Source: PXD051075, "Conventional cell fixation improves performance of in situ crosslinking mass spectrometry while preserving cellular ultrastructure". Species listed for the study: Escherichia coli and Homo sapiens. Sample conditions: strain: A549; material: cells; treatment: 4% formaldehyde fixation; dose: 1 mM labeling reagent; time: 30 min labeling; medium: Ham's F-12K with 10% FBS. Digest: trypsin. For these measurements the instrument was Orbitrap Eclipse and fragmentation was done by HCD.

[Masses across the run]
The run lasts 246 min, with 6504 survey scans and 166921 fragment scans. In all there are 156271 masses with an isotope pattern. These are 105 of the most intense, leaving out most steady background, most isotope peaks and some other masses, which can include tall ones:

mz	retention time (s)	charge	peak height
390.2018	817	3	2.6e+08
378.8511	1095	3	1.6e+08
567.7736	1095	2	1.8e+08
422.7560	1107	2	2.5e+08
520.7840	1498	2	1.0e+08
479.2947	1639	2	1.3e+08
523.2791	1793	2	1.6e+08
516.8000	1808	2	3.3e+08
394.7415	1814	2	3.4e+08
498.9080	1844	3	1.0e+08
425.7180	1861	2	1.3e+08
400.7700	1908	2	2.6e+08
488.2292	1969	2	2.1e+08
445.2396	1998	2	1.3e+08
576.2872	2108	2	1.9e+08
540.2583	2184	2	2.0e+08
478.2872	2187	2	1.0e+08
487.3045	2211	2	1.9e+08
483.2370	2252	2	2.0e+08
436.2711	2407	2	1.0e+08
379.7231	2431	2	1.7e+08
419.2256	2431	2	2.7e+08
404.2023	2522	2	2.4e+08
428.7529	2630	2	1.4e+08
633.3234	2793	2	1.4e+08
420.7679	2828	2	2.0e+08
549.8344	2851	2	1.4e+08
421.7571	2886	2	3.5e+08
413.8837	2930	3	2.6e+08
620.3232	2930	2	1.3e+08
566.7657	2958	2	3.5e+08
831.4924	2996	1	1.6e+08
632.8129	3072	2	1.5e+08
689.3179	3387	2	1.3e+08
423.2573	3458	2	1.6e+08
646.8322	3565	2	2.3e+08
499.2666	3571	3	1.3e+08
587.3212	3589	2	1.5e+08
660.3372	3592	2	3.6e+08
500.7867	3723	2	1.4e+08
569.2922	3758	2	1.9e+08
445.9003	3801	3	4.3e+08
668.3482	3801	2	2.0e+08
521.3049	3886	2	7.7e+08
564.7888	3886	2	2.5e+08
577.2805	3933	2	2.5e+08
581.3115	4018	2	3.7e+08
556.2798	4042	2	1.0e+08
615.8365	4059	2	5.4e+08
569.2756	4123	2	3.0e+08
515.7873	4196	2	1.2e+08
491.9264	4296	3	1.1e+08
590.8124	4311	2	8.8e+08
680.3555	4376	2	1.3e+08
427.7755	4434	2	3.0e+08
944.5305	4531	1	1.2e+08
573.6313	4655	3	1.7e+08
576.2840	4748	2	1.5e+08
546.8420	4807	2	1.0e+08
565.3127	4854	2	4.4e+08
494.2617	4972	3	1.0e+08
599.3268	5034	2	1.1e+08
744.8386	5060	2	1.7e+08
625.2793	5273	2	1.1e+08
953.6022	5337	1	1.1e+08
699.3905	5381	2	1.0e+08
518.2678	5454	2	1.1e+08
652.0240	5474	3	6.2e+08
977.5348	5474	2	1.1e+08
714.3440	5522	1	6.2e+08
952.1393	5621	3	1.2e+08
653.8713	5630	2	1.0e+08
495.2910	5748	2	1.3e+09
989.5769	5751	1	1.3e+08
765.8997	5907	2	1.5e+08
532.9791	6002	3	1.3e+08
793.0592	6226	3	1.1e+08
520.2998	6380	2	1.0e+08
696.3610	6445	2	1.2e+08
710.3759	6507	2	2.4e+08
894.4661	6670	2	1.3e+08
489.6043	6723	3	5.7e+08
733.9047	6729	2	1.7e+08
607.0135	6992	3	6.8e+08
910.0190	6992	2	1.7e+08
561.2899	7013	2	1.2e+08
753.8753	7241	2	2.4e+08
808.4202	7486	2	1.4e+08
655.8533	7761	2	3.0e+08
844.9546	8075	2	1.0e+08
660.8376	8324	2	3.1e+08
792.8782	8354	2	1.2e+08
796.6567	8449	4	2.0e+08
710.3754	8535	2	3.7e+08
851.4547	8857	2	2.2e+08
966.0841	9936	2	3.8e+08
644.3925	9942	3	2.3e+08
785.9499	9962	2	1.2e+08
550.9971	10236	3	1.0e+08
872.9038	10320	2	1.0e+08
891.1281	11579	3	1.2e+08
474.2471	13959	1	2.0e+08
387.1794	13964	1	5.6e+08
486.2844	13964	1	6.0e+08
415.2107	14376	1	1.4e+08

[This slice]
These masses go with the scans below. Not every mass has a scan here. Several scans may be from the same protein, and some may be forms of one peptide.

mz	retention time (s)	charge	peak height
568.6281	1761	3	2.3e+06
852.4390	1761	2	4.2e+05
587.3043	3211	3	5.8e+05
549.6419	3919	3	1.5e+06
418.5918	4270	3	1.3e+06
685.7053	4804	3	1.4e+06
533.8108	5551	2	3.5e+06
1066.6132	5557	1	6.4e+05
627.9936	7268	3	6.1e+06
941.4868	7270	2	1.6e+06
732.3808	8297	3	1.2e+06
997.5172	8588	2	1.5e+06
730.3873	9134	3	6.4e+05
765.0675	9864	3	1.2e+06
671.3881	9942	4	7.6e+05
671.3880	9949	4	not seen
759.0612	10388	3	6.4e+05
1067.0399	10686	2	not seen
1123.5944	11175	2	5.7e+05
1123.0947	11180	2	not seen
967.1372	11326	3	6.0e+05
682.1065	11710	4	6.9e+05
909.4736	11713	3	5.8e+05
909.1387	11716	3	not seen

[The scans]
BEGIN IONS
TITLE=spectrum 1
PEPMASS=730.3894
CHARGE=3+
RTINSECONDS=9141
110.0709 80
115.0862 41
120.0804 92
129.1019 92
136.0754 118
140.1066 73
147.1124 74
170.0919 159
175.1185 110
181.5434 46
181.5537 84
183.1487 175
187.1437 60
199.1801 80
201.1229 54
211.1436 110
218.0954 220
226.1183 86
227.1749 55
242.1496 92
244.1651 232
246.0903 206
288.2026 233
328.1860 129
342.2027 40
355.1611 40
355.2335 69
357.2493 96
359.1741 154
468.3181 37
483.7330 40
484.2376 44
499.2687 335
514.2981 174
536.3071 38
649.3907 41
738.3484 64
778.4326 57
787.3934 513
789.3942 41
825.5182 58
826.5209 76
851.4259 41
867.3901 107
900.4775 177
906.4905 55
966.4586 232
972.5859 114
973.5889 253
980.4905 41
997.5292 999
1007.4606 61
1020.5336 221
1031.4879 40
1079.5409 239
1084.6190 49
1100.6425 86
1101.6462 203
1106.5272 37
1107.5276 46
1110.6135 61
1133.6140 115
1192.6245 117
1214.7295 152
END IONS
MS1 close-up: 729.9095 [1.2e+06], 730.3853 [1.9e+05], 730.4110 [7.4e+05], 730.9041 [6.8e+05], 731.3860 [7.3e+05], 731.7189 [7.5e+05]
Possible peptides: {"MKDSYIEVLLPLGSEPELR": "confident, 99%"}
Protein: Acyl-coenzyme A thioesterase 9, mitochondrial (ACOT9, Q9Y305)
Peak annotations:
mz,ion
136.0754,imm. Y
175.1185,y1
183.1487,LP-CO internal
199.1801,LL-CO internal
211.1436,LP internal
227.1749,LL internal
288.2026,y2
342.2027,IEV internal
483.7330,b8(2+)
484.2376,PLGSE internal
499.2687,y9(2+)
514.2981,y4
738.3484,b6
787.3934,y7
867.3901,b7
900.4775,y8
966.4586,b8
997.5292,y9
1079.5409,b9
1110.6135,y10
1192.6245,b10
Probably co-isolated: NMLQFNLQILPK/2 at m/z 729.91, with y1 147.1124, y2 244.1651, b2 246.0903, y3 357.2493, b3 359.1741, y7 825.5182, y8 972.5859, y9 1100.6425

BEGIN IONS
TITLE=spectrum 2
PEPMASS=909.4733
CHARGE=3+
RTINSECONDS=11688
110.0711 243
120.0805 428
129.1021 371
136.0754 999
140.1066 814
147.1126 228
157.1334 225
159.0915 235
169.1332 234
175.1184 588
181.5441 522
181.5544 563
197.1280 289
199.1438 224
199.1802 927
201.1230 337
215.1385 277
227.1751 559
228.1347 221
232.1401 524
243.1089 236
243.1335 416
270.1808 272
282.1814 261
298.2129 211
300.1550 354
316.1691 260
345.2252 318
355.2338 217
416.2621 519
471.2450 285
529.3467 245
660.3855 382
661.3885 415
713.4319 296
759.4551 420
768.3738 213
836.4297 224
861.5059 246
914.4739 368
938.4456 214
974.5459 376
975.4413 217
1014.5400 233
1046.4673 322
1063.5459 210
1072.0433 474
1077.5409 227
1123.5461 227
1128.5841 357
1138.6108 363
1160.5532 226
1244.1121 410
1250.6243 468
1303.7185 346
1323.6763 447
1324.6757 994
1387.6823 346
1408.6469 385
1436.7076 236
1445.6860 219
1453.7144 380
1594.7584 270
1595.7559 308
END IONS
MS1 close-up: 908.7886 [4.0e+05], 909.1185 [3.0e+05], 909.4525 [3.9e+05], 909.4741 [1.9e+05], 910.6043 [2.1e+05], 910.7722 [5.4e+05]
Possible peptides: {"ILEDLDSLGVLIC(+57.02)YMHNK(+57.02)IHSAK": "doubtful, 15%", "ILEDLDSLGVLIC(+57.02)YM(+57.02)HNKIHSAK": "doubtful, 10%", "ILEDLDSLGVLIC(+57.02)YMHNKIH(+57.02)SAK": "doubtful, 5%", "ILEDLDSLGVLIC(+57.02)YMH(+57.02)NKIHSAK": "doubtful, 5%"}
Protein: Acyl-coenzyme A thioesterase 9, mitochondrial (ACOT9, Q9Y305), if the peptide is right
Peak annotations, assuming the first:
mz,ion
110.0711,imm. H
129.1021,y1-H2O
136.0754,imm. Y
147.1126,y1
199.1802,a2
201.1230,y2-NH3
227.1751,b2
270.1808,LGV internal
471.2450,b4
768.3738,b7-H2O
836.4297,y13(2+)
914.4739,y15(2+)
1014.5400,y17(2+)
1063.5459,y18-NH3(2+)
1072.0433,y18(2+)
1077.5409,b18-H2O(2+)
1128.5841,y19(2+)
1250.6243,y21(2+)
1445.6860,y11

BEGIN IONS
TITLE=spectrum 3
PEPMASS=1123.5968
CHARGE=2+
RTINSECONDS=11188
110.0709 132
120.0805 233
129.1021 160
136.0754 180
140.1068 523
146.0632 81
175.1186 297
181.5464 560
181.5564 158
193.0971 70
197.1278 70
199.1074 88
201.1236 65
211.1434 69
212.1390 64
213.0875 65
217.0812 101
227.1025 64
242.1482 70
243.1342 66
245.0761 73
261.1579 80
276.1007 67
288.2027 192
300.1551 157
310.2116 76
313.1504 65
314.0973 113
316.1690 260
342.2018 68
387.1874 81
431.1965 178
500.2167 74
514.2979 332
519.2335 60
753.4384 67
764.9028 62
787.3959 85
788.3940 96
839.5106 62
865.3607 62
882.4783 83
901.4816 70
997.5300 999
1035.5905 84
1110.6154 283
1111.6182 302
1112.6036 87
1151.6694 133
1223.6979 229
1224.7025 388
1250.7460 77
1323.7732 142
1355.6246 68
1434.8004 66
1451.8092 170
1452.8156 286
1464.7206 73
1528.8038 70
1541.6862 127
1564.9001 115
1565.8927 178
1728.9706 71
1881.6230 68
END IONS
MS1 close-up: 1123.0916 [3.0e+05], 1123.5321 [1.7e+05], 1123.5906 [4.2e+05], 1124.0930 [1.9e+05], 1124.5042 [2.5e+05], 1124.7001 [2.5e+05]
Possible peptides: {"MK(+56.03)DSYIEVLLPLGSEPELR with an M+1 precursor": "fairly confident, 90%"}
Protein: Acyl-coenzyme A thioesterase 9, mitochondrial (ACOT9, Q9Y305)
Peak annotations:
mz,ion
136.0754,imm. Y
175.1186,y1
288.2027,y2
316.1690,b2
342.2018,IEV internal
387.1874,K(+56.03)DS internal
431.1965,b3
500.2167,b4-H2O
514.2979,y4
787.3959,y7
788.3940,y7 isotope
997.5300,y9
1110.6154,y10
1111.6182,y10 isotope
1223.6979,y11
1224.7025,y11 isotope
1451.8092,y13
1452.8156,y13 isotope
1564.9001,y14
1565.8927,y14 isotope

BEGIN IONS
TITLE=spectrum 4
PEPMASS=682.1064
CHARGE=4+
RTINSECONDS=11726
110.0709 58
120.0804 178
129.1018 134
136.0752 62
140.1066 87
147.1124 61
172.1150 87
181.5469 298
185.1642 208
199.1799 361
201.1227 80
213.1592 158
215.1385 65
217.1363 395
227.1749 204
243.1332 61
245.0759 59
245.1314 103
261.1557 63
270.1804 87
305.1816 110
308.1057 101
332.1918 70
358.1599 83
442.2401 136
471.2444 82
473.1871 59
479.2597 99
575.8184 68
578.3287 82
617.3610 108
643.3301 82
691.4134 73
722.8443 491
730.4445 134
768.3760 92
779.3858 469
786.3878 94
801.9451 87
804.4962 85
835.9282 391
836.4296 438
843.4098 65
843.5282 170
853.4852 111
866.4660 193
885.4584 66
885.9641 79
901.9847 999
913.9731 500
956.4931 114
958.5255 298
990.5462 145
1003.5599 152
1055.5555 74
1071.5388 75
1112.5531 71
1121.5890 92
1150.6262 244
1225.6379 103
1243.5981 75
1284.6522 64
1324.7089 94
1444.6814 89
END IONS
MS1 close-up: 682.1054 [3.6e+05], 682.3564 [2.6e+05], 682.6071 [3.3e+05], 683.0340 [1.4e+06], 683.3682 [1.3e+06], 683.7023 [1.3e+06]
Possible peptides: {"ILEDLDSLGVLIC(+57.02)YMHNK(+56.03)IHSAK": "fairly confident, 90%"}
Protein: Acyl-coenzyme A thioesterase 9, mitochondrial (ACOT9, Q9Y305)
Peak annotations:
mz,ion
110.0709,imm. H
129.1018,y1-H2O
136.0752,imm. Y
147.1124,y1
185.1642,VL-CO internal
199.1799,a2
201.1227,y2-NH3
213.1592,VL internal
215.1385,LE-CO internal
227.1749,b2
243.1332,LE internal
245.0759,ED internal
270.1804,LGV internal
305.1816,y3
358.1599,LED internal
442.2401,y4
471.2444,b4
473.1871,EDLD internal
722.8443,y11(2+)
768.3760,b7-H2O
779.3858,y12(2+)
786.3878,b7
835.9282,y13(2+)
836.4296,y13(2+) isotope
853.4852,y7
885.4584,y14(2+)
885.9641,y14(2+) isotope
913.9731,y15(2+)
956.4931,b9
990.5462,y8
1055.5555,b10
1071.5388,y18(2+)
1121.5890,y9
1150.6262,b11-H2O
1284.6522,y10
1444.6814,y11

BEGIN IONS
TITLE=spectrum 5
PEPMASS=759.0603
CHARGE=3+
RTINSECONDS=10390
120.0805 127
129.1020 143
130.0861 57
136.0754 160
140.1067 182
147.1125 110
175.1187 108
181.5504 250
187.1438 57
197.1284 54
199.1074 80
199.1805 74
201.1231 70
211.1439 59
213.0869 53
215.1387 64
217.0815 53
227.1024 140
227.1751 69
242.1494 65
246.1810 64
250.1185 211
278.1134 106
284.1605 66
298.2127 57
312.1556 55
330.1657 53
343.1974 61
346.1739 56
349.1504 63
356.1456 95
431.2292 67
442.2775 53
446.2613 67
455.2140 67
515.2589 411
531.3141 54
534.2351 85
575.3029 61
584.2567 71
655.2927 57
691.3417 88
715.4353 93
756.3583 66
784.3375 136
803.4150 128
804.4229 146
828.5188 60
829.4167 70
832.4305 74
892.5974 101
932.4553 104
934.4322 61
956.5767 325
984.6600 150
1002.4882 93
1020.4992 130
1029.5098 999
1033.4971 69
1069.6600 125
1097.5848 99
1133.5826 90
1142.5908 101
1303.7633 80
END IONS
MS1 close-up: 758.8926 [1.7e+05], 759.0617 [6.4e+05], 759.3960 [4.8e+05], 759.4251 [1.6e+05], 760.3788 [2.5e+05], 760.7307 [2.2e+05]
Possible peptides: {"NYASAK(+56.03)LSELLPEEVEAEVK": "fairly confident, 90%"}
Protein: Nucleolar protein 58 (NOP58, Q9Y2X3)
Peak annotations:
mz,ion
129.1020,y1-H2O
130.0861,y1-NH3
136.0754,imm. Y
147.1125,y1
199.1074,PE-CO internal
199.1805,LL-CO internal
201.1231,LS internal
211.1439,LP internal
217.0815,SE internal
227.1024,PE internal
227.1751,LL internal
246.1810,y2
250.1185,a2
278.1134,b2
298.2127,K(+56.03)L internal
312.1556,LSE-H2O internal
330.1657,LSE internal
343.1974,SAK(+56.03) internal
346.1739,b6(2+)
349.1504,b3
356.1456,PEE internal
446.2613,y4
455.2140,PEEV internal
515.2589,y9(2+)
575.3029,y5
584.2567,PEEVE internal
655.2927,PEEVEA internal
691.3417,b6
803.4150,y7
804.4229,b7
932.4553,y8
1002.4882,b9-H2O
1020.4992,b9
1029.5098,y9
1133.5826,b10
1142.5908,y10

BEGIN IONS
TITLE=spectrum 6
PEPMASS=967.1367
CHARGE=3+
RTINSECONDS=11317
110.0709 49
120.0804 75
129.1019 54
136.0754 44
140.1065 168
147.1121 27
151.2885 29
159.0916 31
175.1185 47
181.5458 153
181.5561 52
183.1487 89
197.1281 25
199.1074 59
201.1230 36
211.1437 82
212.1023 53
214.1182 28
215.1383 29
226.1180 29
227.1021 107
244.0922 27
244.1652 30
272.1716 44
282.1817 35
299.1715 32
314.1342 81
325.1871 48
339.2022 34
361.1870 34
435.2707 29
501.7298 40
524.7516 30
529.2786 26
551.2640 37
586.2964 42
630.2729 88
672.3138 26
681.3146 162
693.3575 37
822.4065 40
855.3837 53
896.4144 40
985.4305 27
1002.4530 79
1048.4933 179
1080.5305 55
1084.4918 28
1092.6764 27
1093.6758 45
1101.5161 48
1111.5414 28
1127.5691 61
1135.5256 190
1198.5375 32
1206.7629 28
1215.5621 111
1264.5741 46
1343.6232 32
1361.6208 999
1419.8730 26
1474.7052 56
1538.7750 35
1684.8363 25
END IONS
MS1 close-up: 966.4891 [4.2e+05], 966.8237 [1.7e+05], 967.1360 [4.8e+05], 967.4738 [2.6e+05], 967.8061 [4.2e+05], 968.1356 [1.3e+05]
Possible peptides: {"DSENK(+56.03)GPAFVNPLIPESPEEEELFR": "leaning, 65%"}
Protein: Acyl-coenzyme A thioesterase 9, mitochondrial (ACOT9, Q9Y305), if the peptide is right
Peak annotations:
mz,ion
120.0804,imm. F
175.1185,y1
183.1487,PL-CO internal
199.1074,PE-CO internal
211.1437,PL internal
212.1023,NP internal
214.1182,VN internal
226.1180,GPA internal
227.1021,PE internal
244.0922,EN internal
299.1715,NK(+56.03) internal
314.1342,PES internal
325.1871,NPL internal
339.2022,K(+56.03)GP internal
361.1870,FVN internal
435.2707,y3
501.7298,b9(2+)
524.7516,y8(2+)
529.2786,PAFVN internal
551.2640,b10(2+)
630.2729,b5
672.3138,y11-H2O(2+)
681.3146,y11(2+)
693.3575,y5
822.4065,y6
855.3837,b8
985.4305,b9-NH3
1002.4530,b9
1048.4933,y8
1084.4918,b10-NH3
1101.5161,b10
1135.5256,y9
1198.5375,b11-NH3
1215.5621,b11
1264.5741,y10
1361.6208,y11
1474.7052,y12
1538.7750,b14
1684.8363,y14

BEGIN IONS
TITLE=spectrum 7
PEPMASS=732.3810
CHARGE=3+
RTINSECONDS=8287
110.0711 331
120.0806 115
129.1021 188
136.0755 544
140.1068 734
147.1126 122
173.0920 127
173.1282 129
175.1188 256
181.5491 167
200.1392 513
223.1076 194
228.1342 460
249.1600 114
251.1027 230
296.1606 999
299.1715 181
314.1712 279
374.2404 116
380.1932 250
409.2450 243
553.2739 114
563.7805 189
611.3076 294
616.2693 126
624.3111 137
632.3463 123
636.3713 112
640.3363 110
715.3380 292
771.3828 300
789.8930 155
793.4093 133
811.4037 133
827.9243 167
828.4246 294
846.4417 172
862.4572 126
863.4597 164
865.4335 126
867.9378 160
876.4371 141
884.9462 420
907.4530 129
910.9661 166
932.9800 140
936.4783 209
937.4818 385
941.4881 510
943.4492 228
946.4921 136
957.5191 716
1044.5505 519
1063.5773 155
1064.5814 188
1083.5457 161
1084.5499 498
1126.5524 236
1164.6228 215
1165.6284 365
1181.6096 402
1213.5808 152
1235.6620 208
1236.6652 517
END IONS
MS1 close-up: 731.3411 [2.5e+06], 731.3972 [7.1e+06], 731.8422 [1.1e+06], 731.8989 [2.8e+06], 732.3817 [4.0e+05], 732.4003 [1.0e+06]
Possible peptides: {"EK(+56.03)LNLSC(+57.02)IHSPVVNELMR": "tentative, 40%"}
Protein: Nucleolar protein 58 (NOP58, Q9Y2X3), if the peptide is right
Peak annotations:
mz,ion
110.0711,imm. H
175.1188,y1
296.1606,b2-H2O
314.1712,b2
409.2450,b3-H2O
636.3713,b5-H2O
771.3828,y13(2+)
827.9243,y14(2+)
828.4246,y14(2+) isotope
876.4371,y15-NH3(2+)
884.9462,y15(2+)
932.9800,y16-NH3(2+)
941.4881,y16(2+)
957.5191,y8
1044.5505,y9
1181.6096,y10

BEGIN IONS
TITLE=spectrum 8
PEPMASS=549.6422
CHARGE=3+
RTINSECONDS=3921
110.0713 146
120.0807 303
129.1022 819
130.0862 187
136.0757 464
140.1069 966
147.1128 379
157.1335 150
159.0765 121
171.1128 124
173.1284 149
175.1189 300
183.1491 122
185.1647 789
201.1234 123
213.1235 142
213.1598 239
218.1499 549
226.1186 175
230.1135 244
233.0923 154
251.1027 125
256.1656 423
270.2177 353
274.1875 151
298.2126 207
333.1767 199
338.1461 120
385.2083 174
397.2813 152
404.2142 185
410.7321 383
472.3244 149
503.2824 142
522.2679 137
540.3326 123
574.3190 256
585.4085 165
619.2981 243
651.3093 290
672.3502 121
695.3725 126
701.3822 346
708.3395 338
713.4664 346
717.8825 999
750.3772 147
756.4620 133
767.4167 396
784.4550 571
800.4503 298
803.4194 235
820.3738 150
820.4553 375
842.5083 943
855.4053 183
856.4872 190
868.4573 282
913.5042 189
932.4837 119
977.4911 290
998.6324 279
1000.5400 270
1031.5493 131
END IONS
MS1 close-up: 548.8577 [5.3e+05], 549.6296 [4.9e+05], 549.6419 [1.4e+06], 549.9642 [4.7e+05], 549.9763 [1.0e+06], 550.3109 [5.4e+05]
Possible peptides: {"IVK(+56.03)EAHEPLAVADAK": "fairly confident, 90%"}
Protein: Nucleolar protein 58 (NOP58, Q9Y2X3)
Peak annotations:
mz,ion
110.0713,imm. H
129.1022,y1-H2O
130.0862,y1-NH3
147.1128,y1
185.1647,a2
201.1234,y2-NH3
213.1598,b2
218.1499,y2
333.1767,y3
338.1461,EAH internal
385.2083,K(+56.03)EA internal
397.2813,b3
404.2142,y4
503.2824,y5
522.2679,K(+56.03)EAH internal
574.3190,y6
717.8825,y13(2+)
767.4167,y14(2+)
784.4550,y8
913.5042,y9

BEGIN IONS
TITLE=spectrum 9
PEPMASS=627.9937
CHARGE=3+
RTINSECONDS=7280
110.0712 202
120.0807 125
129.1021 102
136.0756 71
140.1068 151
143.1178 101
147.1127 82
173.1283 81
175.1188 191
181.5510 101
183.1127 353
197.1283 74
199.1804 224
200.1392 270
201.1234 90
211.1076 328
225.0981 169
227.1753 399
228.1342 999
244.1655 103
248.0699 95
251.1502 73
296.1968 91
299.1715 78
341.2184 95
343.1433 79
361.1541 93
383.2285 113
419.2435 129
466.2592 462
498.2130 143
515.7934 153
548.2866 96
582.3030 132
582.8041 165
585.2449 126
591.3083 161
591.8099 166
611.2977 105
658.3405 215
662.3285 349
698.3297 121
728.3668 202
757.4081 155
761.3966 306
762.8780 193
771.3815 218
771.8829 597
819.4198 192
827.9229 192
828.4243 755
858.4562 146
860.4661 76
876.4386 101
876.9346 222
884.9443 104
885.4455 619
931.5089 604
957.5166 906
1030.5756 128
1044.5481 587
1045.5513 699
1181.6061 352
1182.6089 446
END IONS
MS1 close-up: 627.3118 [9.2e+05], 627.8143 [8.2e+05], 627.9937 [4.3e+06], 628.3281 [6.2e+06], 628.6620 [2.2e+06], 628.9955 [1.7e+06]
Possible peptides: {"LNLSC(+57.02)IHSPVVNELMR": "confident, 99%"}
Protein: Nucleolar protein 58 (NOP58, Q9Y2X3)
Peak annotations:
mz,ion
110.0712,imm. H
173.1283,LS-CO internal
175.1188,y1
183.1127,LS-H2O internal
197.1283,PV internal
200.1392,a2
201.1234,LS internal
211.1076,b2-NH3
225.0981,HS internal
228.1342,b2
248.0699,SC(+57.02) internal
251.1502,IH internal
296.1968,PVV internal
341.2184,b3
343.1433,LSC(+57.02)-H2O internal
361.1541,LSC(+57.02) internal
383.2285,SPVV internal
419.2435,y3
498.2130,SC(+57.02)IH internal
548.2866,y4
582.3030,y10-H2O(2+)
582.8041,y10-H2O(2+) isotope
591.3083,y10(2+)
591.8099,y10(2+) isotope
662.3285,y5
761.3966,y6
771.3815,y13(2+)
827.9229,y14(2+)
860.4661,y7
876.4386,y15-NH3(2+)
884.9443,y15(2+)
957.5166,y8
1044.5481,y9
1045.5513,y9 isotope
1181.6061,y10
1182.6089,y10 isotope

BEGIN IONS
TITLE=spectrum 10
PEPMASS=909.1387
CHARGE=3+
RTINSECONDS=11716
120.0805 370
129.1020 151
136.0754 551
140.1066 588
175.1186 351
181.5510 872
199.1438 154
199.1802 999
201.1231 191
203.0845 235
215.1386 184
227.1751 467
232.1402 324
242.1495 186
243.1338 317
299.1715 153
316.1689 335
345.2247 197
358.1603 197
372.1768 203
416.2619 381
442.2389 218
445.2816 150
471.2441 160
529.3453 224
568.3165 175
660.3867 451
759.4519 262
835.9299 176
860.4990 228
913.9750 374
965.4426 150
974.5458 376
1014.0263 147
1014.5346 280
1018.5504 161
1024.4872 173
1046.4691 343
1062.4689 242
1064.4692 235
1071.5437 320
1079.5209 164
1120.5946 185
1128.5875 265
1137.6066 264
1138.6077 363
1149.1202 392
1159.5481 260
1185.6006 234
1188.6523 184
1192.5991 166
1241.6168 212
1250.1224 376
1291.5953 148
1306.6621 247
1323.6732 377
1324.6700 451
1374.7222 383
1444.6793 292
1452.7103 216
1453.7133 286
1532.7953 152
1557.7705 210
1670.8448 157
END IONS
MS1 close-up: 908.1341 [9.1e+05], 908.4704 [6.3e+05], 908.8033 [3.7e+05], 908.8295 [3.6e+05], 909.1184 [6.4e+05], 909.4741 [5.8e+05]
Same neutral mass as scan 4, in a different charge state and at about the same time. Shared peaks include that scan's b2, b4, y4, y11, y13(2+), y15(2+) and y18(2+).
Possible peptides: {"ILEDLDSLGVLIC(+57.02)YMHNK(+56.03)IHSAK": "leaning, 65%"}
Protein: Acyl-coenzyme A thioesterase 9, mitochondrial (ACOT9, Q9Y305), if the peptide is right
Peak annotations:
mz,ion
129.1020,y1-H2O
136.0754,imm. Y
199.1802,a2
201.1231,y2-NH3
227.1751,b2
358.1603,LED internal
442.2389,y4
471.2441,b4
835.9299,y13(2+)
913.9750,y15(2+)
1014.0263,y17(2+)
1014.5346,y17(2+) isotope
1071.5437,y18(2+)
1185.6006,y20(2+)
1241.6168,y21-NH3(2+)
1250.1224,y21(2+)
1306.6621,y22(2+)
1444.6793,y11
1557.7705,y12
1670.8448,y13

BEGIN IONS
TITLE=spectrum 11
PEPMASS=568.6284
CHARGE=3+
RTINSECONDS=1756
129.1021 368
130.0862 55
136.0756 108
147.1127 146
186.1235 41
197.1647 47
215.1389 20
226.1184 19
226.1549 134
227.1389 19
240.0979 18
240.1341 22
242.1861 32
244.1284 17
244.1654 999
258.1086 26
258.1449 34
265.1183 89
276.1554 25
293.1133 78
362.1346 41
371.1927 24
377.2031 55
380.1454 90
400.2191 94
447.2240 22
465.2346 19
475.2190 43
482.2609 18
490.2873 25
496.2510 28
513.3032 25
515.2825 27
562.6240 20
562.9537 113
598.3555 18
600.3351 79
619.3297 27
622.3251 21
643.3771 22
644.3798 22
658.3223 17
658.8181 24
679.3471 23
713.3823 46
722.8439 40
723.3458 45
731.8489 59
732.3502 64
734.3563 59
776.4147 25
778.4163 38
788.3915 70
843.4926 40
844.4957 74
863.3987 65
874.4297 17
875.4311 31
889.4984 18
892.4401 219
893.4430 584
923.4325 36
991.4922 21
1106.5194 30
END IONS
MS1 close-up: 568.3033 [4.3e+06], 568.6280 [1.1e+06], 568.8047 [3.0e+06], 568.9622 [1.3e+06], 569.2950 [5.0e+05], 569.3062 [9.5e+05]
Possible peptides: {"KIEQVDKEDEITEK": "confident, 99%"}
Protein: Nucleolar protein 58 (NOP58, Q9Y2X3)
Peak annotations:
mz,ion
129.1021,y1-H2O
130.0862,y1-NH3
147.1127,y1
242.1861,b2
258.1449,y2-H2O
276.1554,y2
371.1927,IEQ internal
377.2031,y3
482.2609,b4-NH3
490.2873,y4
496.2510,y8(2+)
562.6240,precursor-H2O(3+)
562.9537,precursor-NH3(3+)
598.3555,b5
619.3297,y5
658.3223,y11-H2O(2+)
658.8181,y11-NH3(2+)
713.3823,b6
722.8439,y12-H2O(2+)
723.3458,y12-H2O(2+) isotope
731.8489,y12(2+)
732.3502,y12(2+) isotope
734.3563,y6
788.3915,y13(2+)
863.3987,y7
991.4922,y8
1106.5194,y9
Probably co-isolated: YESLKGVDPK/2 at m/z 568.30, with y2 244.1654, b2 293.1133, b3 380.1454, y5 515.2825, y6 643.3771, y8 843.4926, b8 892.4401

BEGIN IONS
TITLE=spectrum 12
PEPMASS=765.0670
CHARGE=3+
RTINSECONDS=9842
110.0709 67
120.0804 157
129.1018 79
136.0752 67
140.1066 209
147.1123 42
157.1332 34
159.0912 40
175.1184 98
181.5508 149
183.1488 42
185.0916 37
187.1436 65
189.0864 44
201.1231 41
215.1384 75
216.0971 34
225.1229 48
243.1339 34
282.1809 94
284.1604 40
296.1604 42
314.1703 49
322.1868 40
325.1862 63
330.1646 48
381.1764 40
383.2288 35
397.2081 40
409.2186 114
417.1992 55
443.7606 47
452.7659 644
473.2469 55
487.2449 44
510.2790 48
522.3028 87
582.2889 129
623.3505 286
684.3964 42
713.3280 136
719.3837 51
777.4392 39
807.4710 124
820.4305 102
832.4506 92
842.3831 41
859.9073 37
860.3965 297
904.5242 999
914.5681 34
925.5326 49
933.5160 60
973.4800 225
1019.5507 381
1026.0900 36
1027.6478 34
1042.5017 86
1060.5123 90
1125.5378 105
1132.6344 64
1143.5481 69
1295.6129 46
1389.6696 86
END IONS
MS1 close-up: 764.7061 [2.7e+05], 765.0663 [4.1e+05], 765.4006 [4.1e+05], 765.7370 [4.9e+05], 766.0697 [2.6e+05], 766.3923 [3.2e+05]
Possible peptides: {"TTIHEMFLSTLDPK(+56.03)TISFR": "fairly confident, 90%"}
Protein: Acyl-coenzyme A thioesterase 9, mitochondrial (ACOT9, Q9Y305)
Peak annotations:
mz,ion
110.0709,imm. H
120.0804,imm. F
175.1184,y1
185.0916,b2-H2O
187.1436,TI-CO internal
189.0864,ST internal
201.1231,LS internal
215.1384,TI internal
282.1809,PK(+56.03) internal
322.1868,y2
330.1646,TLD internal
383.2288,PK(+56.03)T internal
397.2081,DPK(+56.03) internal
409.2186,y3
417.1992,STLD internal
443.7606,y7-H2O(2+)
452.7659,y7(2+)
487.2449,b8(2+)
510.2790,y8(2+)
522.3028,y4
582.2889,b5
623.3505,y5
713.3280,b6
807.4710,y6
842.3831,b7-H2O
860.3965,b7
904.5242,y7
973.4800,b8
1019.5507,y8
1042.5017,b9-H2O
1060.5123,b9
1132.6344,y9
1143.5481,b10-H2O
1389.6696,b12

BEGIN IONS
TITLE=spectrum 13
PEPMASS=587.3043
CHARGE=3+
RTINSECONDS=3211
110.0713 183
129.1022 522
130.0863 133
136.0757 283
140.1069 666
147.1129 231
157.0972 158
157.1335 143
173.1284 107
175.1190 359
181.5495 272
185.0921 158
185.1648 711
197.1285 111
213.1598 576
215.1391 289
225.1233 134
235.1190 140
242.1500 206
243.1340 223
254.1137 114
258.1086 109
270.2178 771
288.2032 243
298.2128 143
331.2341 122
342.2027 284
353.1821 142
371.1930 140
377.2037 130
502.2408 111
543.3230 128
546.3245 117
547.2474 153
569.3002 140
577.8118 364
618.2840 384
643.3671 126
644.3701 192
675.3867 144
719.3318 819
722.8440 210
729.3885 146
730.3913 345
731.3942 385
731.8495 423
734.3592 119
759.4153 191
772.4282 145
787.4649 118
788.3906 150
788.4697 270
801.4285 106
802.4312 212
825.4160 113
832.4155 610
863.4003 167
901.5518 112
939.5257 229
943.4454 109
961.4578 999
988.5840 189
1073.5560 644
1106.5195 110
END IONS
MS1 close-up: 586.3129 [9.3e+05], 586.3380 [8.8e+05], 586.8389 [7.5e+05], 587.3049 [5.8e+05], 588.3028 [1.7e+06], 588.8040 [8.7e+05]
Relative to scan 11, this peptide measures about 56.03 Da heavier. The peaks in common include scan 11's y1, y3, y6, y7, y9, y12(2+) and y13(2+). Moved by the same mass: that scan's b2 to 298.2128.
Possible peptides: {"K(+56.03)IEQVDKEDEITEK": "leaning, 75%"}
Protein: Nucleolar protein 58 (NOP58, Q9Y2X3), if the peptide is right
Peak annotations:
mz,ion
129.1022,y1-H2O
130.0863,y1-NH3
147.1129,y1
157.1335,a1
270.2178,a2
298.2128,b2
377.2037,y3
722.8440,y12-H2O(2+)
731.8495,y12(2+)
734.3592,y6
788.3906,y13(2+)
863.4003,y7
1106.5195,y9

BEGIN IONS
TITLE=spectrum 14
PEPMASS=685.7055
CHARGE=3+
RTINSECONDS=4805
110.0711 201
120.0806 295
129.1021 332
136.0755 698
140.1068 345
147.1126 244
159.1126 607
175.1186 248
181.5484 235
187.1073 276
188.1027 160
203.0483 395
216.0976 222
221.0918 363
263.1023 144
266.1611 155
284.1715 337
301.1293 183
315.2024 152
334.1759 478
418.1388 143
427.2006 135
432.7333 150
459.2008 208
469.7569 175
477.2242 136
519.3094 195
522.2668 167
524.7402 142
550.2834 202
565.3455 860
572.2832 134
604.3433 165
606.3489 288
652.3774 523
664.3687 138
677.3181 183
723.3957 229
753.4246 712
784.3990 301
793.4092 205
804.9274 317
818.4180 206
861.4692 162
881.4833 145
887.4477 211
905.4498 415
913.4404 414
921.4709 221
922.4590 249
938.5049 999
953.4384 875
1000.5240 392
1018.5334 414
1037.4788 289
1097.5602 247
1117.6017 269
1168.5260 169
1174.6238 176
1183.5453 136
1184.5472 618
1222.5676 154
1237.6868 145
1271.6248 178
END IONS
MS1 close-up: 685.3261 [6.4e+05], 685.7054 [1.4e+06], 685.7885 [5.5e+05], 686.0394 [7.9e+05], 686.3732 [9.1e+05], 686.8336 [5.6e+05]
Possible peptides: {"YGLIYHASLVGQTSPK(+56.03)HK": "fairly confident, 85%"}
Protein: Nucleolar protein 58 (NOP58, Q9Y2X3)
Peak annotations:
mz,ion
110.0711,imm. H
129.1021,y1-H2O
136.0755,imm. Y
147.1126,y1
221.0918,b2
266.1611,y2-H2O
284.1715,y2
301.1293,YH internal
334.1759,b3
432.7333,y7-NH3(2+)
459.2008,YHAS internal
469.7569,y8(2+)
565.3455,y4
652.3774,y5
723.3957,y13(2+)
753.4246,y6
804.9274,y14(2+)
818.4180,b7
861.4692,y15(2+)
881.4833,y7
887.4477,b8-H2O
905.4498,b8
921.4709,y8-NH3
938.5049,y8
1000.5240,b9-H2O
1018.5334,b9
1117.6017,b10
1174.6238,b11
1237.6868,y11

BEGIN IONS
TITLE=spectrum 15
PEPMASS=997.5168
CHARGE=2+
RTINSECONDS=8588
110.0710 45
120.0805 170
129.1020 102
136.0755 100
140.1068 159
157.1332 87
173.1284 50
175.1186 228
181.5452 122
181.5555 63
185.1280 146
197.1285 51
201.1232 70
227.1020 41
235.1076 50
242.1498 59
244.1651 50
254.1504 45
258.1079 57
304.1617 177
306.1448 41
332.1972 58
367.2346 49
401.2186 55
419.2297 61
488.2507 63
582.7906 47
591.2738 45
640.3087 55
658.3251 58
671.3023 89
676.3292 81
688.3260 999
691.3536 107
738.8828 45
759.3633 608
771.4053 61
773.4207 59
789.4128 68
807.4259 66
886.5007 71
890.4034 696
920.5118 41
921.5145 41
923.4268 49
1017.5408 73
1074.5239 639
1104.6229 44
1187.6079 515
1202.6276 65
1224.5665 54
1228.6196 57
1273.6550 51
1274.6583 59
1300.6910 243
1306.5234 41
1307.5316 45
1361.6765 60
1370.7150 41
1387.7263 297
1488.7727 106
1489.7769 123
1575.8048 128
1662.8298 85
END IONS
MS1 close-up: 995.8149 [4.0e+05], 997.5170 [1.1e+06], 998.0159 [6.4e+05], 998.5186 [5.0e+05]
Possible peptides: {"IAFSSTSLLK(+56.03)MAPSAEER": "fairly confident, 90%"}
Protein: Acyl-coenzyme A thioesterase 9, mitochondrial (ACOT9, Q9Y305)
Peak annotations:
mz,ion
120.0805,imm. F
157.1332,a2
173.1284,SL-CO internal
175.1186,y1
185.1280,b2
201.1232,SL internal
235.1076,FS internal
304.1617,y2
306.1448,AFS internal
332.1972,b3
401.2186,b4-H2O
419.2297,b4
488.2507,b5-H2O
591.2738,y5
671.3023,y6-NH3
676.3292,b7-H2O
688.3260,y6
759.3633,y7
789.4128,b8-H2O
807.4259,b8
890.4034,y8
920.5118,b9
921.5145,b9 isotope
1074.5239,y9
1104.6229,b10
1187.6079,y10
1300.6910,y11
1387.7263,y12
1488.7727,y13
1489.7769,y13 isotope
1575.8048,y14
1662.8298,y15

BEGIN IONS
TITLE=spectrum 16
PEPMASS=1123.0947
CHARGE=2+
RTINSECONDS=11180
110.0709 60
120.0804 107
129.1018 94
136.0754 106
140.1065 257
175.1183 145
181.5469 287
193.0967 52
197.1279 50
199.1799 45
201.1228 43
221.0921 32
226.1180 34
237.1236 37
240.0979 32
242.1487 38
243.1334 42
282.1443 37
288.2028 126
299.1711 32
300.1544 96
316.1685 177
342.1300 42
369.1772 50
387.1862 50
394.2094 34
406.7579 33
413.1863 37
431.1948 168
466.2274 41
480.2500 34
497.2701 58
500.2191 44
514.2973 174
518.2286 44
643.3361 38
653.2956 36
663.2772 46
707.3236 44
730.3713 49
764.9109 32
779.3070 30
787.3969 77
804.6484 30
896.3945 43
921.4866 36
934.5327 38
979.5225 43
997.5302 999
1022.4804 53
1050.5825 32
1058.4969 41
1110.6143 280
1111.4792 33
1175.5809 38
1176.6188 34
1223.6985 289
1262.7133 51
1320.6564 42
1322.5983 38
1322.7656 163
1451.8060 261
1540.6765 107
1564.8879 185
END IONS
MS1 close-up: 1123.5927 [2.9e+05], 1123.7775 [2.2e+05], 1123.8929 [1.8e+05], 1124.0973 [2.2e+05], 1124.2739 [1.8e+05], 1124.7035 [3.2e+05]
Compared with scan 1, the neutral mass is about 56.03 Da heavier. Shared peaks include that scan's y1, y2, y4, y7, y9 and y10. Moved by the same mass: that scan's b8 to 1022.4804.
Possible peptides: {"MK(+56.03)DSYIEVLLPLGSEPELR": "fairly confident, 90%"}
Protein: Acyl-coenzyme A thioesterase 9, mitochondrial (ACOT9, Q9Y305)
Peak annotations:
mz,ion
136.0754,imm. Y
175.1183,y1
243.1334,IE internal
288.2028,y2
300.1544,K(+56.03)D internal
316.1685,b2
369.1772,K(+56.03)DS-H2O internal
387.1862,K(+56.03)DS internal
413.1863,b3-H2O
431.1948,b3
497.2701,y4-NH3
500.2191,b4-H2O
514.2973,y4
518.2286,b4
643.3361,y5
663.2772,b5-H2O
730.3713,y6
787.3969,y7
979.5225,y9-H2O
997.5302,y9
1022.4804,b8
1110.6143,y10
1223.6985,y11
1322.7656,y12
1451.8060,y13
1564.8879,y14

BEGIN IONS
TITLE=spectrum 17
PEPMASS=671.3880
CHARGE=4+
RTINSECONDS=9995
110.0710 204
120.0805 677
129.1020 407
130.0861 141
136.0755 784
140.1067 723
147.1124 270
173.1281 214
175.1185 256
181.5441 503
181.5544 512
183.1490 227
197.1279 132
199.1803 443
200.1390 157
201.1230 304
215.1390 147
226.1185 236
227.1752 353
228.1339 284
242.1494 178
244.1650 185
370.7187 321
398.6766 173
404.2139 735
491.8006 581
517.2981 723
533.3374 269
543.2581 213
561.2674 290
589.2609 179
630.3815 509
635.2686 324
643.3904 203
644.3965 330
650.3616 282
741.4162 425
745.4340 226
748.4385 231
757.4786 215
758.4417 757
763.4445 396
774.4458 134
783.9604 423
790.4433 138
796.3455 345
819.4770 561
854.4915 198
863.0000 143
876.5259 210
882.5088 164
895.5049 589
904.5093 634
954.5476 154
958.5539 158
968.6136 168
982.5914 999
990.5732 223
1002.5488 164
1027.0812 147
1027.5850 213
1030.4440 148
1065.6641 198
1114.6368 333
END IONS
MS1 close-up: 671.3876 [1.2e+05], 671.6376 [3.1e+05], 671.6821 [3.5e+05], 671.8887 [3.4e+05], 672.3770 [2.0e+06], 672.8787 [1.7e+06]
Possible peptides: {"LIAHAGSLLNLAK(+56.03)HAASTVQILGAEK": "fairly confident, 85%"}
Protein: Nucleolar protein 58 (NOP58, Q9Y2X3)
Peak annotations:
mz,ion
110.0710,imm. H
129.1020,y1-H2O
130.0861,y1-NH3
147.1124,y1
173.1281,SL-CO internal
199.1803,a2
200.1390,LN-CO internal
201.1230,SL internal
227.1752,b2
228.1339,LN internal
242.1494,QI internal
370.7187,y7-H2O(2+)
404.2139,y4
517.2981,y5
630.3815,y6
650.3616,b7
741.4162,y7-NH3
745.4340,b8-H2O
748.4385,b14(2+)
758.4417,y7
763.4445,b8
783.9604,b15(2+)
790.4433,y15(2+)
819.4770,b16(2+)
863.0000,b17(2+)
876.5259,b9
904.5093,b18-H2O(2+)
958.5539,y9
990.5732,b10
1027.0812,b20(2+)
1027.5850,y10-H2O

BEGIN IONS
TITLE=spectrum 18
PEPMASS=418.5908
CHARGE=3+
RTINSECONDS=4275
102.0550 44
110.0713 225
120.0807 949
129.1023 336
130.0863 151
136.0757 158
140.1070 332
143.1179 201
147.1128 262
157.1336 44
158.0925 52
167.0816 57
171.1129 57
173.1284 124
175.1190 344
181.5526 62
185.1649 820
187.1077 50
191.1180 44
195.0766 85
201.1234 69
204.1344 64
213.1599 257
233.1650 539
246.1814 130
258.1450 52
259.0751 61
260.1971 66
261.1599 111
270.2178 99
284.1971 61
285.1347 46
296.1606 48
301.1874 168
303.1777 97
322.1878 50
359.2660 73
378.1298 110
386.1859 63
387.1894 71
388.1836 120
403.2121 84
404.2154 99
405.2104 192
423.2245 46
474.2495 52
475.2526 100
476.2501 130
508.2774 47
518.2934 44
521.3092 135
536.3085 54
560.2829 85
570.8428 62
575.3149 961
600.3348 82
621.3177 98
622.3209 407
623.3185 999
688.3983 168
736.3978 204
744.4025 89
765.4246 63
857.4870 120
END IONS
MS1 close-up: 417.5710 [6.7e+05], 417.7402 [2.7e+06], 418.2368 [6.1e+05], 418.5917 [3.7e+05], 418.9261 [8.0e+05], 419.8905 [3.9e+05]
Possible peptides: {"IVK(+56.03)LK(+56.03)HFEK": "fairly confident, 90%"}
Protein: Nucleolar protein 58 (NOP58, Q9Y2X3)
Peak annotations:
mz,ion
102.0550,imm. E
110.0713,imm. H
120.0807,imm. F
129.1023,y1-H2O
130.0863,y1-NH3
147.1128,y1
185.1649,a2
213.1599,b2
258.1450,y2-H2O
405.2104,y3-H2O
423.2245,y3
521.3092,y7(2+)
560.2829,y4
570.8428,y8(2+)
744.4025,y5
857.4870,y6

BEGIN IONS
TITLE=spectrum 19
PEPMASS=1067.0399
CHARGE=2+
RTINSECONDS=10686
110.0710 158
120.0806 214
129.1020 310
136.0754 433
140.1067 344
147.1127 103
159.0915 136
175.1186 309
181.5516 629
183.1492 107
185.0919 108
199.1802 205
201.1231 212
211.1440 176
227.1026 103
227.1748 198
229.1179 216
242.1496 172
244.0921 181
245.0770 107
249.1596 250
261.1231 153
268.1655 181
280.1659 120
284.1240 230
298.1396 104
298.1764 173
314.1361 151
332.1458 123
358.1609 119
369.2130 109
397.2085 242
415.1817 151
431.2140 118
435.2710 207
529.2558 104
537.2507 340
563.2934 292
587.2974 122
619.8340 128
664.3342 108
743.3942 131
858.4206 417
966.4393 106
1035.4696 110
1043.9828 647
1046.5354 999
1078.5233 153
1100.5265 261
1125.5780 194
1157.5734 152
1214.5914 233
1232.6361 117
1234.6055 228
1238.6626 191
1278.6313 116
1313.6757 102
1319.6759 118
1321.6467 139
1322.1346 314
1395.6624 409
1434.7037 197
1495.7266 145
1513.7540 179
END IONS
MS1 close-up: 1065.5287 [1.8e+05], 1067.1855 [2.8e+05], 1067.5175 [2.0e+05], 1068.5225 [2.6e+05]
Relative to scan 4, this peptide measures about 592.33 Da lighter. Shared peaks include that scan's b2 and y1. Moved by the same mass: that scan's y9 to 529.2558 (y4 here).
Possible peptides: {"ILEDLDSLGVLIC(+57.02)YMHNK": "fairly confident, 90%"}
Protein: Acyl-coenzyme A thioesterase 9, mitochondrial (ACOT9, Q9Y305)
Peak annotations:
mz,ion
110.0710,imm. H
129.1020,y1-H2O
136.0754,imm. Y
147.1127,y1
199.1802,a2
227.1748,b2
529.2558,y4
1078.5233,y8
1234.6055,y10
1434.7037,y12

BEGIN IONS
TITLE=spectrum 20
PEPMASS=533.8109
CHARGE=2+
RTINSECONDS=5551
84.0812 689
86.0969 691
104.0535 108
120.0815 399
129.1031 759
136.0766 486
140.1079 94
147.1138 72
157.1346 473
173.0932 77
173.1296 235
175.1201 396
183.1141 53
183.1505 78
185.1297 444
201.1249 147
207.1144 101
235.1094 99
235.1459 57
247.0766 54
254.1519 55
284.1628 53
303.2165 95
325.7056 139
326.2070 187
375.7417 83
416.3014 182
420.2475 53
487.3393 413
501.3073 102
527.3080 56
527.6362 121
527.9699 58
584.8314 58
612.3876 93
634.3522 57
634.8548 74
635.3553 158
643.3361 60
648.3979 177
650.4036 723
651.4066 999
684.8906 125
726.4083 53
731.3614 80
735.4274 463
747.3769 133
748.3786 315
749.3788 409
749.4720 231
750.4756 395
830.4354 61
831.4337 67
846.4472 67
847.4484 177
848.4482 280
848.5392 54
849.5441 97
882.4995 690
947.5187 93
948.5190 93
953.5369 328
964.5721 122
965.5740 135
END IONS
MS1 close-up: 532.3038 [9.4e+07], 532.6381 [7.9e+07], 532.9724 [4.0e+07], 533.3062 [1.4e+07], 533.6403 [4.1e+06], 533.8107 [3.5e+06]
Relative to scan 15, the neutral mass is about 927.41 Da lighter. The peaks in common include scan 15's b2. Moved by the same mass: scan 15's y9 to 147.1138 (y1 here), y14 to 648.3979 (y6 here), y15 to 735.4274 (y7 here).
Possible peptides: {"IAFSSTSLLK": "confident, 99%"}
Protein: Acyl-coenzyme A thioesterase 9, mitochondrial (ACOT9, Q9Y305)
Peak annotations:
mz,ion
84.0812,imm. K-NH3
86.0969,imm. L/I
120.0815,imm. F
129.1031,y1-H2O
147.1138,y1
157.1346,a2
185.1297,b2
648.3979,y6
735.4274,y7
882.4995,y8
953.5369,y9

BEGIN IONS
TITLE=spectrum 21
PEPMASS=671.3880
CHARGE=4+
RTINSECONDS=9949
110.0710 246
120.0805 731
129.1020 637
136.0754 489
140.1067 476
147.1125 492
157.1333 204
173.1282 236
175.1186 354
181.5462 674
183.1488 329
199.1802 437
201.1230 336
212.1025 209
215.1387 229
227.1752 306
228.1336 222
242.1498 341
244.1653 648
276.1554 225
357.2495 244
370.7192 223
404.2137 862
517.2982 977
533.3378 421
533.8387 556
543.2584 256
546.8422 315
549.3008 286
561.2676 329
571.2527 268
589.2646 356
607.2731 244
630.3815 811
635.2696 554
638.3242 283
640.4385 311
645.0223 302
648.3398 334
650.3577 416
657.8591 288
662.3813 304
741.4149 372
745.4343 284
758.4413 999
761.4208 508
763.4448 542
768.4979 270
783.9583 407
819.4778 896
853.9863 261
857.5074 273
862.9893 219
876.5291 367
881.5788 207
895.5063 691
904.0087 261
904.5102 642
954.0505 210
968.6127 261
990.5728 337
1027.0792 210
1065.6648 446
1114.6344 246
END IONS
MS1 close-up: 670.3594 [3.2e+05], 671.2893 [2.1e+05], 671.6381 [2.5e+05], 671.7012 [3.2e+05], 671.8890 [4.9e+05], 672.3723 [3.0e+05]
The same precursor as scan 17. The peaks in common include that scan's b16(2+), b17(2+), b20(2+), y1, y4, y5, y6 and y7.
Possible peptides: {"LIAHAGSLLNLAK(+56.03)HAASTVQILGAEK": "leaning, 75%"}
Protein: Nucleolar protein 58 (NOP58, Q9Y2X3), if the peptide is right
Peak annotations:
mz,ion
110.0710,imm. H
129.1020,y1-H2O
147.1125,y1
173.1282,SL-CO internal
199.1802,a2
201.1230,SL internal
227.1752,b2
228.1336,LN internal
242.1498,QI internal
276.1554,y2
370.7192,y7-H2O(2+)
404.2137,y4
517.2982,y5
630.3815,y6
650.3577,b7
741.4149,y7-NH3
745.4343,b8-H2O
758.4413,y7
763.4448,b8
783.9583,b15(2+)
819.4778,b16(2+)
853.9863,b17-H2O(2+)
857.5074,y8
862.9893,b17(2+)
876.5291,b9
904.0087,y17(2+)
904.5102,b18-H2O(2+)
954.0505,b19-H2O(2+)
990.5728,b10
1027.0792,b20(2+)

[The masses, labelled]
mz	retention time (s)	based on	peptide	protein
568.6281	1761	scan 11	KIEQVDKEDEITEK	NOP58
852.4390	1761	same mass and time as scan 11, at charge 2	KIEQVDKEDEITEK	NOP58
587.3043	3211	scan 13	K(+56.03)IEQVDKEDEITEK (uncertain)	NOP58, if the peptide is right
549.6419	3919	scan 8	IVK(+56.03)EAHEPLAVADAK	NOP58
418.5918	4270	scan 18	IVK(+56.03)LK(+56.03)HFEK	NOP58
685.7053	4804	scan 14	YGLIYHASLVGQTSPK(+56.03)HK	NOP58
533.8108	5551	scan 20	IAFSSTSLLK	ACOT9
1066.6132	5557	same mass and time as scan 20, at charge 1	IAFSSTSLLK	ACOT9
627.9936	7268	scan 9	LNLSC(+57.02)IHSPVVNELMR	NOP58
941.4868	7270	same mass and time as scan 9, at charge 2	LNLSC(+57.02)IHSPVVNELMR	NOP58
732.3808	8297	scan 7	EK(+56.03)LNLSC(+57.02)IHSPVVNELMR (only a guess)	NOP58, if the peptide is right
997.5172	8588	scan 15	IAFSSTSLLK(+56.03)MAPSAEER	ACOT9
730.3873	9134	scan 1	MKDSYIEVLLPLGSEPELR	ACOT9
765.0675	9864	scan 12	TTIHEMFLSTLDPK(+56.03)TISFR	ACOT9
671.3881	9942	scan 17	LIAHAGSLLNLAK(+56.03)HAASTVQILGAEK	NOP58
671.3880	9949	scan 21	LIAHAGSLLNLAK(+56.03)HAASTVQILGAEK (uncertain)	NOP58, if the peptide is right
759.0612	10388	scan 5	NYASAK(+56.03)LSELLPEEVEAEVK	NOP58
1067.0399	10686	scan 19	ILEDLDSLGVLIC(+57.02)YMHNK	ACOT9
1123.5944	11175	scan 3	MK(+56.03)DSYIEVLLPLGSEPELR with an M+1 precursor	ACOT9
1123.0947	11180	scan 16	MK(+56.03)DSYIEVLLPLGSEPELR	ACOT9
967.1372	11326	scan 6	DSENK(+56.03)GPAFVNPLIPESPEEEELFR (uncertain)	ACOT9, if the peptide is right
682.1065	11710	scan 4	ILEDLDSLGVLIC(+57.02)YMHNK(+56.03)IHSAK	ACOT9
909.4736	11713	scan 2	ILEDLDSLGVLIC(+57.02)YMHNK(+57.02)IHSAK (only a guess)	ACOT9, if the peptide is right
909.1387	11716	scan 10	ILEDLDSLGVLIC(+57.02)YMHNK(+56.03)IHSAK (uncertain)	ACOT9, if the peptide is right

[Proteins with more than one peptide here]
- Scans 1, 3, 4, 12, 15, 16, 19 and 20: 6 peptides of Acyl-coenzyme A thioesterase 9, mitochondrial (ACOT9, Q9Y305). These scans cover residues 83-101, 116-138 and 241-277 of its 439 residues. Scans 2, 6 and 10 may belong here too.
- Scans 5, 8, 9, 11, 14, 17 and 18: 7 peptides of Nucleolar protein 58 (NOP58, Q9Y2X3). These scans cover residues 41-49, 79-93, 102-117, 216-235, 298-323, 338-355 and 444-457 of its 529 residues. Scans 7, 13 and 21 may belong here too.